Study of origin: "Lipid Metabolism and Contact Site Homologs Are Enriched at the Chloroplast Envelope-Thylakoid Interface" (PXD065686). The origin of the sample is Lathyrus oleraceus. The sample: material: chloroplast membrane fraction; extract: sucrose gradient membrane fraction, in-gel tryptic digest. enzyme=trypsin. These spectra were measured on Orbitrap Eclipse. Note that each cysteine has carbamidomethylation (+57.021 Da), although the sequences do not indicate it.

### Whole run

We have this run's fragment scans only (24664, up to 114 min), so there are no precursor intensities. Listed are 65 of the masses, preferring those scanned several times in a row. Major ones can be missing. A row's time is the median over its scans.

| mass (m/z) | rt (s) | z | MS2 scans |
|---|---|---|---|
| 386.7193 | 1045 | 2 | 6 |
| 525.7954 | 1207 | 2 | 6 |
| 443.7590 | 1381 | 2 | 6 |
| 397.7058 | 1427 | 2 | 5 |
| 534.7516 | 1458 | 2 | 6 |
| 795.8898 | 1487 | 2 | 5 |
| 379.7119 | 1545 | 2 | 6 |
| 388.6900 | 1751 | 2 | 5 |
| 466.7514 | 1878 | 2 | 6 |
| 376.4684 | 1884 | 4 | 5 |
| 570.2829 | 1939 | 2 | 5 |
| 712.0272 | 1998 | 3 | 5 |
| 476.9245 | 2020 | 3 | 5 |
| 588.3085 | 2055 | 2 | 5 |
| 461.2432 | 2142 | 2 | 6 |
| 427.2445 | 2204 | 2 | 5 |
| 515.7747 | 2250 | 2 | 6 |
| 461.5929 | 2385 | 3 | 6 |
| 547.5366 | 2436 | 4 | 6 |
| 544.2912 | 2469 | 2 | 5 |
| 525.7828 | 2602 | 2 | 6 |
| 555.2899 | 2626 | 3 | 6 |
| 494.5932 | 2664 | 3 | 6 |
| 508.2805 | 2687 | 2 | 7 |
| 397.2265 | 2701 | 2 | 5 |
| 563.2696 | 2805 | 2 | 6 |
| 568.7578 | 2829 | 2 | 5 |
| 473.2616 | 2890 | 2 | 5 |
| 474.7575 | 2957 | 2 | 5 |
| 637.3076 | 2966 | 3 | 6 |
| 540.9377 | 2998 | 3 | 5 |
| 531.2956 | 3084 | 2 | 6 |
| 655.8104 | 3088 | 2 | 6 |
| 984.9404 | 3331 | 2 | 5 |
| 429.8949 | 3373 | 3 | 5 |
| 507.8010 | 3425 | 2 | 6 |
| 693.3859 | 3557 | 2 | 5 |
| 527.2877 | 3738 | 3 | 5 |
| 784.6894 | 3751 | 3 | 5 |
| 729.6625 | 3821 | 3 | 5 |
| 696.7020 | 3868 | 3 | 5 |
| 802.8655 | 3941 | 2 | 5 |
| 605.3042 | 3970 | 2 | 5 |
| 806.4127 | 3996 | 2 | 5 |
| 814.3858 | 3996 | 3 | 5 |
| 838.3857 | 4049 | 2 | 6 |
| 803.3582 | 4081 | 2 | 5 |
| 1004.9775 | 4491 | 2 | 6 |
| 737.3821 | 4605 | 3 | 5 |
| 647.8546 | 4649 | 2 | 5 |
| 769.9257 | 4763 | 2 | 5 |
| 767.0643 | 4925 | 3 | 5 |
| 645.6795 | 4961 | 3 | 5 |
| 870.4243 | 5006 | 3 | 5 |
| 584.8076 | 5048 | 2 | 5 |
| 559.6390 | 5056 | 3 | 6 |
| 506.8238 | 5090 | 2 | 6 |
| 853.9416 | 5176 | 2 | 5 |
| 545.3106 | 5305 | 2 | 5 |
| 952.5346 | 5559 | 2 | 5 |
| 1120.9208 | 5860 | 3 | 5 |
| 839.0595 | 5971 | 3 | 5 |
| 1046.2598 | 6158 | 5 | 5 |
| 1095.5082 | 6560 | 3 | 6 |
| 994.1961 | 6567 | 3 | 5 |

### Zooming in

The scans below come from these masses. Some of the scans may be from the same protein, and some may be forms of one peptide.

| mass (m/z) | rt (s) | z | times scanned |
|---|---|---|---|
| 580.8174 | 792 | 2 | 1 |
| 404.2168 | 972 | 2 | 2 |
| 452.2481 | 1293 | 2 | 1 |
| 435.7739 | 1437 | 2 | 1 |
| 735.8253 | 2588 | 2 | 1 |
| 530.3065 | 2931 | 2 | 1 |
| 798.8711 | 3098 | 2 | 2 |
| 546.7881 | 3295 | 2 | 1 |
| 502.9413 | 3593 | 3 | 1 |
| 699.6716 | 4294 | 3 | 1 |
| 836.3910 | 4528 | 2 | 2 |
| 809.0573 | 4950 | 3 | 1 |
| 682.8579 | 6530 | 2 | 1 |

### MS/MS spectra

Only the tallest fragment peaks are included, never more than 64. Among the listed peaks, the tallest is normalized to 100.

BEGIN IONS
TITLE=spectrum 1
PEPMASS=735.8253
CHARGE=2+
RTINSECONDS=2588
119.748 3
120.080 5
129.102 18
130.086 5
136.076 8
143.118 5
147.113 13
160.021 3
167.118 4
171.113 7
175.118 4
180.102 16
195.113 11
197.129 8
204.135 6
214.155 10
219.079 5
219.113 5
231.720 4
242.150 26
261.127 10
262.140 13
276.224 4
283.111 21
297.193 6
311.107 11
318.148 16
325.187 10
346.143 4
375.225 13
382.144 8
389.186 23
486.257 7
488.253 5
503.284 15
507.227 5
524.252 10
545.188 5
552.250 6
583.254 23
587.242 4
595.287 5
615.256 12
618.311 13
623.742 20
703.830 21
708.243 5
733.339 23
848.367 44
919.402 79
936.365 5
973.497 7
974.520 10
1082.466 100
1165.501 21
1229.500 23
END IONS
Fragment assignments: y1-H2O+ (129.102); y1-NH3+ (130.086); immonium Y (136.076); internal GI-CO (143.118); y1+ (147.113); internal GI (171.113); a3+ (214.155); b3+ (242.150); internal IM[+15.9949] (261.127); y2+ (262.140); internal M[+15.9949]Y-CO (283.111); internal M[+15.9949]Y (311.107); internal GIM[+15.9949] (318.148); b4-CH4SO+ (325.187); y3+ (375.225); internal M[+15.9949]YA (382.144); b4+ (389.186); y4-NH3+ (486.257); b5-CH4SO+ (488.253); y4+ (503.284); a5+ (524.252); b5+ (552.250); y10-CH4SO++ (583.254); y10++ (615.256); y5+ (618.311); prec-CH4SO++ (703.830); y6+ (733.339); y7+ (848.367); y8+ (919.402); y9+ (1082.466); y10-CH4SO+ (1165.501); y10+ (1229.500)
Best hit: AGIM[+15.9949]YADDDQLDK
Estimated probability: 0.99
Source protein: TraB domain-containing protein (KIW84_065448, A0A9D4WEN9)

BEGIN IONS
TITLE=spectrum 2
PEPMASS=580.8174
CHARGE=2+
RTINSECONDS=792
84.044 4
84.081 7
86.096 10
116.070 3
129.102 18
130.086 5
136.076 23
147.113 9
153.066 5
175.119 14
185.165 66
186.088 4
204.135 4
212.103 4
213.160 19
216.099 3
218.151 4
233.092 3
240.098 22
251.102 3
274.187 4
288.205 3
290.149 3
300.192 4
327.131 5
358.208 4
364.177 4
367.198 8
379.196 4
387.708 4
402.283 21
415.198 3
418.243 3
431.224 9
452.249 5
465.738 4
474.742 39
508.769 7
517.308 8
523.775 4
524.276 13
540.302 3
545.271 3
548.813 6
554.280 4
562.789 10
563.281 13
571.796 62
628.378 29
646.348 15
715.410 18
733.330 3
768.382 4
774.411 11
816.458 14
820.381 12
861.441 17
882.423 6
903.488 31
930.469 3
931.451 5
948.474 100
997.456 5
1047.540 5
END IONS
Fragment assignments: immonium E-H2O (84.044); immonium K-NH3 (84.081); immonium L/I (86.096); y1-H2O+ (129.102); y1-NH3+ (130.086); y1+ (147.113); a2+ (185.165); b2+ (213.160); internal SQ (216.099); b3+ (300.192); y6-NH3++ (379.196); y6++ (387.708); y3+ (402.283); y7++ (431.224); y8-H2O++ (465.738); y8++ (474.742); y4+ (517.308); y9++ (524.276); y5+ (646.348); y6+ (774.411); y7+ (861.441); y8-H2O+ (930.469); y8-NH3+ (931.451); y8+ (948.474); y9+ (1047.540)
Best hit: LVSSQEDVRK
Estimated probability: 0.99
Source protein: Peptidase M3A/M3B catalytic domain-containing protein (KIW84_052828, A0A9D5AHY9)

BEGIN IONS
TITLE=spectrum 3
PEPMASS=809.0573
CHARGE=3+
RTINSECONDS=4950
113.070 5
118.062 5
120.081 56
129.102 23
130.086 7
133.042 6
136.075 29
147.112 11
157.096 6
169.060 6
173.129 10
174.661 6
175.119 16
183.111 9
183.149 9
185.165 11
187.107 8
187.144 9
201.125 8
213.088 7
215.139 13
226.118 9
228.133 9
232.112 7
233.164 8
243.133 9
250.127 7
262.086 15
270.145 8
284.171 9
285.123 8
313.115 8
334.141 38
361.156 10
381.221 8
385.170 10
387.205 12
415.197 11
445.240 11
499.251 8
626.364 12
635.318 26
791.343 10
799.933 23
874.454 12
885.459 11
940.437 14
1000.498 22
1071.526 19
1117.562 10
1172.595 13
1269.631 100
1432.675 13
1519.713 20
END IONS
Fragment assignments: immonium F (120.081); y1-H2O+ (129.102); y1-NH3+ (130.086); immonium C(cam) (133.042); immonium Y (136.075); y1+ (147.112); b2-H2O+ (169.060); internal VS (187.107); internal LT-CO (187.144); internal LT (215.139); internal TC (262.086); internal PTA (270.145); y2+ (284.171); b3+ (334.141); internal TCV (361.156); internal PTAD (385.170); b4-H2O+ (415.197); y5+ (626.364); y11++ (635.318); y7+ (885.459); y16++ (940.437); y8+ (1000.498); y9+ (1071.526); y10+ (1172.595); y11+ (1269.631); y12+ (1432.675); y13+ (1519.713)
Best hit: EGFVLTCVSYPTADCVIQTHK
Estimated probability: 0.99
Source protein: Ferredoxin (KIW84_074410, A0A9D4VU09)

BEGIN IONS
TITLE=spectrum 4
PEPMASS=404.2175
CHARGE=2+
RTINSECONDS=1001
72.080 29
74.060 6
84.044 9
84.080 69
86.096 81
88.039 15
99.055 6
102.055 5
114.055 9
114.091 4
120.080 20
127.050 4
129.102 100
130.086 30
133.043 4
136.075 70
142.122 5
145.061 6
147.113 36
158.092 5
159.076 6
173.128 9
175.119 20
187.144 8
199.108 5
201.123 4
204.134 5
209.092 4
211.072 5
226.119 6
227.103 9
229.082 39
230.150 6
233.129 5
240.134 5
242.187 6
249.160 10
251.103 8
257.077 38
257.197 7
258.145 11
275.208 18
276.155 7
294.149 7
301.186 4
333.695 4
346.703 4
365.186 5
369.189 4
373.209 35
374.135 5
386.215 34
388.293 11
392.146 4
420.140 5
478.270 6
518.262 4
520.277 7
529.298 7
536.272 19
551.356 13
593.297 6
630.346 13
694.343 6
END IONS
Fragment assignments: immonium T (74.060); immonium K-NH3 (84.080); immonium L/I (86.096); immonium D (88.039); y1-H2O+ (129.102); y1-NH3+ (130.086); y1+ (147.113); a2+ (187.144); y2-CH4SO+ (230.150); y2+ (294.149); y3-CH4SO+ (301.186); y3+ (365.186); y4+ (478.270); y5-CH4SO+ (529.298); y5+ (593.297); y6-CH4SO+ (630.346); y6+ (694.343)
Best hit: ITDLAM[+15.9949]K
Estimated probability: 0.99
Source protein: Peptidase M3A/M3B catalytic domain-containing protein (KIW84_052828, A0A9D5AHY9)

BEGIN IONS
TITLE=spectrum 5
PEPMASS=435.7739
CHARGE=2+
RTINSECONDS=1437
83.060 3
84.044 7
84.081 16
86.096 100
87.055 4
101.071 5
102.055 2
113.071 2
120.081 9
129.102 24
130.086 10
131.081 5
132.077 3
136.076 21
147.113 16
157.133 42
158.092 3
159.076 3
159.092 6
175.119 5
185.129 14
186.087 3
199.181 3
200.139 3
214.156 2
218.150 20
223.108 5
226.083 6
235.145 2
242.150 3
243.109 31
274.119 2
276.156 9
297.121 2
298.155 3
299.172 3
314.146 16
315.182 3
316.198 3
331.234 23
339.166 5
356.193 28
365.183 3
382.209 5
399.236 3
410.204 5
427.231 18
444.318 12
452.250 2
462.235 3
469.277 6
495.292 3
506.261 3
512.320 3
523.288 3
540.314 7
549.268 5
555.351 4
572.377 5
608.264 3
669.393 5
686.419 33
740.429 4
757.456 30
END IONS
Fragment assignments: immonium Q-NH3 (84.044); immonium K-NH3 (84.081); immonium L/I (86.096); immonium N (87.055); immonium Q (101.071); y1-H2O+ (129.102); y1-NH3+ (130.086); y1+ (147.113); a2+ (157.133); internal AN-CO (158.092); b2+ (185.129); internal AN (186.087); y2-H2O+ (200.139); internal QI-CO (214.156); y2+ (218.150); internal QI (242.150); internal NQ (243.109); b3+ (299.172); internal ANQ (314.146); y3+ (331.234); internal NQI (356.193); a4+ (399.236); b4-NH3+ (410.204); b4+ (427.231); y4+ (444.318); internal NQII (469.277); a5+ (512.320); b5-NH3+ (523.288); b5+ (540.314); y5-NH3+ (555.351); y5+ (572.377); y6-NH3+ (669.393); y6+ (686.419); y7-NH3+ (740.429); y7+ (757.456)
Best hit: LANQIIAK
Estimated probability: 0.99
Source protein: Peptidase M3A/M3B catalytic domain-containing protein (KIW84_052828, A0A9D5AHY9)

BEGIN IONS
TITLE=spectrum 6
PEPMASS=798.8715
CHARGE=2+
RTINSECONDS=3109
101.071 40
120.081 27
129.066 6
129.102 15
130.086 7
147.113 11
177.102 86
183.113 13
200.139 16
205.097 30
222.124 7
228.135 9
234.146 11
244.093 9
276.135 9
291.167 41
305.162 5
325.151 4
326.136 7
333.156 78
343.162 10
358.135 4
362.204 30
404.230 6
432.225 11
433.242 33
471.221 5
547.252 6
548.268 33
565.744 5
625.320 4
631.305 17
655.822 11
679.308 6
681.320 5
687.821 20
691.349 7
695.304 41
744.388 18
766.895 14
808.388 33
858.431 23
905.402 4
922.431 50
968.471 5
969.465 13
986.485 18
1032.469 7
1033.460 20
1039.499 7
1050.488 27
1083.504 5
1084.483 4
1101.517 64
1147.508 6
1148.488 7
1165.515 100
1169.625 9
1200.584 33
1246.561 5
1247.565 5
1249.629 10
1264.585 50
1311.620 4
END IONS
Fragment assignments: immonium Q (101.071); immonium F (120.081); internal AG (129.066); y1-H2O+ (129.102); y1-NH3+ (130.086); y1+ (147.113); a2+ (177.102); internal QV-CO (200.139); b2+ (205.097); internal QV (228.135); y2+ (234.146); internal DQ (244.093); internal FQ (276.135); y3+ (291.167); a3+ (305.162); b3+ (333.156); internal QVD (343.162); internal DQN (358.135); y4+ (362.204); a4+ (404.230); b4+ (432.225); y5+ (433.242); internal QVDQ (471.221); b5+ (547.252); y6+ (548.268); y7-CH4SO+ (631.305); y13-H2O++ (687.821); y7+ (695.304); y8-CH4SO+ (744.388); y8+ (808.388); y9-CH4SO+ (858.431); y9-NH3+ (905.402); y9+ (922.431); y10-CH4SO+ (986.485); y10-NH3+ (1033.460); y10+ (1050.488); y11-CH4SO+ (1101.517); y11-H2O+ (1147.508); y11-NH3+ (1148.488); y11+ (1165.515); y12-CH4SO+ (1200.584); y12-NH3+ (1247.565); y12+ (1264.585)
Best hit: GFQVDQNLM[+15.9949]DAAGSK
Estimated probability: 0.99
Source protein: Ornithine carbamoyltransferase, chloroplastic (ARGF, Q43814)

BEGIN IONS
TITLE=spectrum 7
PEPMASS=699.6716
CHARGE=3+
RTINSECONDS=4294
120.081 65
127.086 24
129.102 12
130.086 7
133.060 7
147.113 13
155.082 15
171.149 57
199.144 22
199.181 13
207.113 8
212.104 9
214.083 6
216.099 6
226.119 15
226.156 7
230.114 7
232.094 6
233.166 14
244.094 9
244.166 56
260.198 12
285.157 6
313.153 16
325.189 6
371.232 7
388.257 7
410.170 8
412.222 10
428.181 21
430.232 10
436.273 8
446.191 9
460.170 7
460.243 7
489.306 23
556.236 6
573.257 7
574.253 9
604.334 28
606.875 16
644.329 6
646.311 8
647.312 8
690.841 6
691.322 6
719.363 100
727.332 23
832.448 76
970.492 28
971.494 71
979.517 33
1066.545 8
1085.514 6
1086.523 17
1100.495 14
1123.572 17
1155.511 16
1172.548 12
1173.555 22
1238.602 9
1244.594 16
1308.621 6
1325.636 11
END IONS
Fragment assignments: immonium F (120.081); y1-H2O+ (129.102); y1-NH3+ (130.086); y1+ (147.113); a2+ (171.149); b2+ (199.144); internal TQ-H2O (212.104); internal SGS-H2O (214.083); internal QS (216.099); internal TQ (230.114); internal SGS (232.094); internal DQ (244.094); y2+ (260.198); b4-H2O+ (325.189); y3-NH3+ (371.232); y3+ (388.257); b5-H2O+ (412.222); b5+ (430.232); internal DDTQ (460.170); y4+ (489.306); y5+ (604.334); b7+ (644.329); y6+ (719.363); y7+ (832.448); y8+ (979.517); y9+ (1066.545); b12-H2O+ (1100.495); y10+ (1123.572); y11+ (1238.602); y12-NH3+ (1308.621); y12+ (1325.636)
Best hit: VVSGSVDQSDGSFLDDTQLK
Estimated probability: 0.99
Source protein: Ferredoxin (KIW84_074410, A0A9D4VU09)

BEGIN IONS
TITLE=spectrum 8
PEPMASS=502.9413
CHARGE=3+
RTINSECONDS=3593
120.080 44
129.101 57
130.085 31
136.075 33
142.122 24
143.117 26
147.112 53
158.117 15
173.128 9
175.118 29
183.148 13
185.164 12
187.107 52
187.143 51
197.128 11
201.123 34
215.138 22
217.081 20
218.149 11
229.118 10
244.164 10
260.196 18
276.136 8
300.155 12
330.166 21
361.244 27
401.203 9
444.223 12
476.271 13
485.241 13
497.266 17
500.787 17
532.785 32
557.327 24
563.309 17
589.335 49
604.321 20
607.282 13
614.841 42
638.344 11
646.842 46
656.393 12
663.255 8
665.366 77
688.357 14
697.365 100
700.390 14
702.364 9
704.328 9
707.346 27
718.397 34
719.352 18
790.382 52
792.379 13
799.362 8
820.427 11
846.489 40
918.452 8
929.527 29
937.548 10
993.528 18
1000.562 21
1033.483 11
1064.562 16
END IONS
Relative to scan 4, the neutral mass is about 699.38 Da heavier. Recurring here: that scan's y1+. Shifted by that mass: that scan's y2+ to 993.528 (y8+ here), y3+ to 1064.562 (y9+ here).
Fragment assignments: y1-H2O+ (129.101); y1-NH3+ (130.085); y1+ (147.112); a2+ (187.143); b2-H2O+ (197.128); internal DL-CO (201.123); b2+ (215.138); internal TD (217.081); internal DL (229.118); y2+ (260.196); internal M[+15.9949]K (276.136); internal DLA (300.155); b3+ (330.166); y3+ (361.244); internal TDLA (401.203); y4+ (476.271); y8++ (497.266); y9-CH4SO++ (500.787); y9++ (532.785); y11-CH4SO++ (614.841); y11++ (646.842); y12-CH4SO++ (665.366); y12-H2O++ (688.357); y12++ (697.365); y6-H2O+ (700.390); y6+ (718.397); y7+ (846.489); b8+ (918.452); y8-CH4SO+ (929.527); y8+ (993.528); y9-CH4SO+ (1000.562); y9+ (1064.562)
Best hit: ITDLAM[+15.9949]KELDTLK
Estimated probability: 0.99
Source protein: Peptidase M3A/M3B catalytic domain-containing protein (KIW84_052828, A0A9D5AHY9)

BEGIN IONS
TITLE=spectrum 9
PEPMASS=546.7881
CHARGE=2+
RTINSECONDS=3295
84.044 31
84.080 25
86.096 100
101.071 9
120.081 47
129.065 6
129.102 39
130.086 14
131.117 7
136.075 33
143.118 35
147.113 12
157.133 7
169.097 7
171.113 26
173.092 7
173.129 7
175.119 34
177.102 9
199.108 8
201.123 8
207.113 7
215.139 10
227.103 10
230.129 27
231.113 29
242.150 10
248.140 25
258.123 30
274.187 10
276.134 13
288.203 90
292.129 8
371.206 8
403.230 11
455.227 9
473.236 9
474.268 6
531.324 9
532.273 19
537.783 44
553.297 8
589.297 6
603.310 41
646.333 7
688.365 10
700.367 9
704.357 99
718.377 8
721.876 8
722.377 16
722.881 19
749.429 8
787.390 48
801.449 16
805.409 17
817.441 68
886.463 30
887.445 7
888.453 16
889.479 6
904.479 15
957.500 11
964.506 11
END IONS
Fragment assignments: immonium E-H2O (84.044); immonium L/I (86.096); a1+ (101.071); immonium F (120.081); internal TA (173.092); y1+ (175.119); internal IT (215.139); a2+ (248.140); b2-H2O+ (258.123); b2+ (276.134); y2+ (288.203); b3-H2O+ (371.206); y3+ (403.230); b4-NH3+ (473.236); y4+ (532.273); prec-H2O++ (537.783); y5+ (603.310); y6+ (704.357); y7+ (817.441); y8+ (964.506)
Best hit: QFITAEDLR
Estimated probability: 0.99
Source protein: Nitric oxide associated protein 1 (KIW84_075081, A0A9D5A0N9)

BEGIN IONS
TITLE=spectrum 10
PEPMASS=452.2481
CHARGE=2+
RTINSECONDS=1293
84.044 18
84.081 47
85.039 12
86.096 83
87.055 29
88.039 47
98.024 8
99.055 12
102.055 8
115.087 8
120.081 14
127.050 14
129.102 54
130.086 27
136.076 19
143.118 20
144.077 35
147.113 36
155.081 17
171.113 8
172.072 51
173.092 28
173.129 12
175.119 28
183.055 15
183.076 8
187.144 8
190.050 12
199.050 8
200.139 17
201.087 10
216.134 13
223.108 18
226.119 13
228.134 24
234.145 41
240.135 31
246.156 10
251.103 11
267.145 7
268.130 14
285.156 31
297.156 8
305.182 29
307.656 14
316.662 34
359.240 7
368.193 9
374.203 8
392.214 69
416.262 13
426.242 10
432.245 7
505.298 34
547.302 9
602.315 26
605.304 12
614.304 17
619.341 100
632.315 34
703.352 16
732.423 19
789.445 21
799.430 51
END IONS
Fragment assignments: immonium K-NH3 (84.081); immonium L/I (86.096); a1+ (87.055); y1-H2O+ (129.102); y1-NH3+ (130.086); internal GL-CO (143.118); a2+ (144.077); y1+ (147.113); internal GL (171.113); b2+ (172.072); internal LN-CO (200.139); y2-H2O+ (216.134); internal LN (228.134); y2+ (234.145); b3-H2O+ (267.145); b3-NH3+ (268.130); b3+ (285.156); y3+ (305.182); y4-H2O+ (374.203); y4+ (392.214); y5+ (505.298); y6-NH3+ (602.315); y6+ (619.341); y7+ (732.423); y8+ (789.445)
Best hit: NGLNLSASK
Estimated probability: 0.99
Source protein: Peptidase M3A/M3B catalytic domain-containing protein (KIW84_052828, A0A9D5AHY9)

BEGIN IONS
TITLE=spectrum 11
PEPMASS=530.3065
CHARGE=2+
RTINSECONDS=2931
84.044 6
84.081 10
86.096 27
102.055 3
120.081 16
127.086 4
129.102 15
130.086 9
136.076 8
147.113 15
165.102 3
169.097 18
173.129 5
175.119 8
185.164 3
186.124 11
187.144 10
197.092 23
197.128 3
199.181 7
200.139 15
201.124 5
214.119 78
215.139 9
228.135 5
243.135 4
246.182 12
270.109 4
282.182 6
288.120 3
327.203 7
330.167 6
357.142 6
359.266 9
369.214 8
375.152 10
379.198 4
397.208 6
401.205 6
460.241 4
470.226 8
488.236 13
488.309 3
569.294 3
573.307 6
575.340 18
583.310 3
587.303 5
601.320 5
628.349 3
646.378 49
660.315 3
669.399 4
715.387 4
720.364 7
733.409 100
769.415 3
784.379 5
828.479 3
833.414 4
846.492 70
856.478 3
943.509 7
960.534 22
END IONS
Fragment assignments: immonium E-H2O (84.044); immonium K-NH3 (84.081); immonium L/I (86.096); immonium E (102.055); y1-H2O+ (129.102); y1-NH3+ (130.086); y1+ (147.113); internal LS-CO (173.129); a2+ (186.124); b2-NH3+ (197.092); internal NL-CO (200.139); internal LS (201.124); b2+ (214.119); internal EI-CO (215.139); internal NL (228.135); internal EI (243.135); y2+ (246.182); internal ASE-H2O (270.109); internal ASE (288.120); b3+ (327.203); internal SEI (330.167); y3+ (359.266); internal SASE (375.152); b4-NH3+ (397.208); internal ASEI (401.205); y4+ (488.309); y5+ (575.340); y6+ (646.378); y7+ (733.409); y8-H2O+ (828.479); y8+ (846.492); y9-NH3+ (943.509); y9+ (960.534)
Best hit: VNLSASEIVK
Estimated probability: 0.99
Source protein: Peptidase M3A/M3B catalytic domain-containing protein (KIW84_052828, A0A9D5AHY9)

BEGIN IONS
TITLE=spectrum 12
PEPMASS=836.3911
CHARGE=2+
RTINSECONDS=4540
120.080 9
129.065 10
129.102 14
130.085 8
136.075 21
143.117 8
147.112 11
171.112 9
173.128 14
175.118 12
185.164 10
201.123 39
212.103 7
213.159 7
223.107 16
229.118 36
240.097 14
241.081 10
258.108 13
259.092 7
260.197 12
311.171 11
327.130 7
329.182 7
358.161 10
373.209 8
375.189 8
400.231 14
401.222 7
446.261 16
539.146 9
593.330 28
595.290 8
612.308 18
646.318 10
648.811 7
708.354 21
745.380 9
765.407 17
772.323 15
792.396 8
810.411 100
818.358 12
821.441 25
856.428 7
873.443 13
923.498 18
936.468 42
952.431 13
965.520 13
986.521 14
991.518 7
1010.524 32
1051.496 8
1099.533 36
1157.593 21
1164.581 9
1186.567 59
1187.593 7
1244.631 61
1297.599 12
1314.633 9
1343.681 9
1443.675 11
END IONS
Fragment assignments: immonium F (120.080); y1-H2O+ (129.102); y1-NH3+ (130.085); immonium Y (136.075); y1+ (147.112); a2+ (201.123); b2+ (229.118); y2+ (260.197); b3+ (358.161); y4+ (446.261); y5+ (593.330); y11-H2O++ (648.811); y6+ (708.354); y7+ (821.441); y8+ (936.468); y9+ (1099.533); y10+ (1186.567); y11-NH3+ (1297.599); y11+ (1314.633); y12+ (1443.675)
Best hit: VEEQSYDLDFGEIK
Estimated probability: 0.99
Source protein: Peptidase M3A/M3B catalytic domain-containing protein (KIW84_052828, A0A9D5AHY9)

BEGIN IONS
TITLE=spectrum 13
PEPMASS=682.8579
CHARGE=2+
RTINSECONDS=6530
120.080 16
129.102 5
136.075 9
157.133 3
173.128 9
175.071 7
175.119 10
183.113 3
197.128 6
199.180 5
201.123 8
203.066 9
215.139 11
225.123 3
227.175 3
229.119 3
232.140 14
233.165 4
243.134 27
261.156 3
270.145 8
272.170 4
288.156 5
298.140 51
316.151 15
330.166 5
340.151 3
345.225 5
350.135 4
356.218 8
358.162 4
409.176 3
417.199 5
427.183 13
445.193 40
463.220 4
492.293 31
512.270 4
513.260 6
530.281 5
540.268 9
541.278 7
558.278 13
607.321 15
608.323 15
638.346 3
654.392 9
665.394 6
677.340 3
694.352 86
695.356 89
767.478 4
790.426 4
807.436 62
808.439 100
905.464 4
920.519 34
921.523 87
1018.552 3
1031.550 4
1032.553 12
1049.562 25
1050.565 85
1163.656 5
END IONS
Fragment assignments: immonium F (120.080); internal SI-CO (173.128); a2+ (175.071); y1+ (175.119); internal SI-H2O (183.113); internal LI-CO (199.180); internal SI (201.123); b2+ (203.066); internal IE-CO (215.139); internal IE-H2O (225.123); internal LI (227.175); y2+ (232.140); internal IE (243.134); a3+ (288.156); b3-H2O+ (298.140); b3+ (316.151); internal SIE (330.166); y3+ (345.225); internal SDF (350.135); internal IEL (356.218); a4+ (417.199); b4-H2O+ (427.183); b4+ (445.193); internal ISDF (463.220); y4+ (492.293); a5+ (530.281); b5-H2O+ (540.268); b5+ (558.278); y5+ (607.321); y6+ (694.352); y7+ (807.436); y8+ (920.519); y9-H2O+ (1031.550); y9+ (1049.562)
Best hit: DSIELISDFLGR
Estimated probability: 0.99
Source protein: Peptidase M3A/M3B catalytic domain-containing protein (KIW84_052828, A0A9D5AHY9)
Probable second peptide in the scan: RVDAVLLTDSSALLSGILTDKDVATR [z=4] - b6+ (654.392); b7+ (767.478); y8+ (905.464); y9+ (1018.552)

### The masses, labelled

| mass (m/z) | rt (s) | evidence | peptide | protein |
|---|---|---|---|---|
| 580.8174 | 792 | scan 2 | LVSSQEDVRK | Peptidase M3A/M3B catalytic domain-containing protein (A0A9D5AHY9) |
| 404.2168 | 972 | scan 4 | ITDLAM[+15.9949]K | Peptidase M3A/M3B catalytic domain-containing protein (A0A9D5AHY9) |
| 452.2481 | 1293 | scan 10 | NGLNLSASK | Peptidase M3A/M3B catalytic domain-containing protein (A0A9D5AHY9) |
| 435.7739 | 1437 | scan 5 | LANQIIAK | Peptidase M3A/M3B catalytic domain-containing protein (A0A9D5AHY9) |
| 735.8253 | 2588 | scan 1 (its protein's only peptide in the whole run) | AGIM[+15.9949]YADDDQLDK | TraB domain-containing protein (A0A9D4WEN9) (rests on one peptide) |
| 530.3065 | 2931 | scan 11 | VNLSASEIVK | Peptidase M3A/M3B catalytic domain-containing protein (A0A9D5AHY9) |
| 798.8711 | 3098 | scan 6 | GFQVDQNLM[+15.9949]DAAGSK | ARGF |
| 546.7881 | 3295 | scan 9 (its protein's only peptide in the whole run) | QFITAEDLR | Nitric oxide associated protein 1 (A0A9D5A0N9) (rests on one peptide) |
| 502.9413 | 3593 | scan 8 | ITDLAM[+15.9949]KELDTLK | Peptidase M3A/M3B catalytic domain-containing protein (A0A9D5AHY9) |
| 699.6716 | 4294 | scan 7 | VVSGSVDQSDGSFLDDTQLK | Ferredoxin (A0A9D4VU09) |
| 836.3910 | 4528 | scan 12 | VEEQSYDLDFGEIK | Peptidase M3A/M3B catalytic domain-containing protein (A0A9D5AHY9) |
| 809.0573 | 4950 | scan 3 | EGFVLTCVSYPTADCVIQTHK | Ferredoxin (A0A9D4VU09) |
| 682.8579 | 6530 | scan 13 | DSIELISDFLGR | Peptidase M3A/M3B catalytic domain-containing protein (A0A9D5AHY9) |

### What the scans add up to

- Scans 2, 4, 5, 8, 10, 11, 12 and 13: 8 peptides of Peptidase M3A/M3B catalytic domain-containing protein (KIW84_052828, A0A9D5AHY9). These scans cover residues 61-78, 122-131, 185-193, 335-347, 371-384 and 681-692 of its 709 residues.
- Scans 3 and 7: 2 peptides of Ferredoxin (KIW84_074410, A0A9D4VU09). These scans cover residues 110-150 of its 155 residues.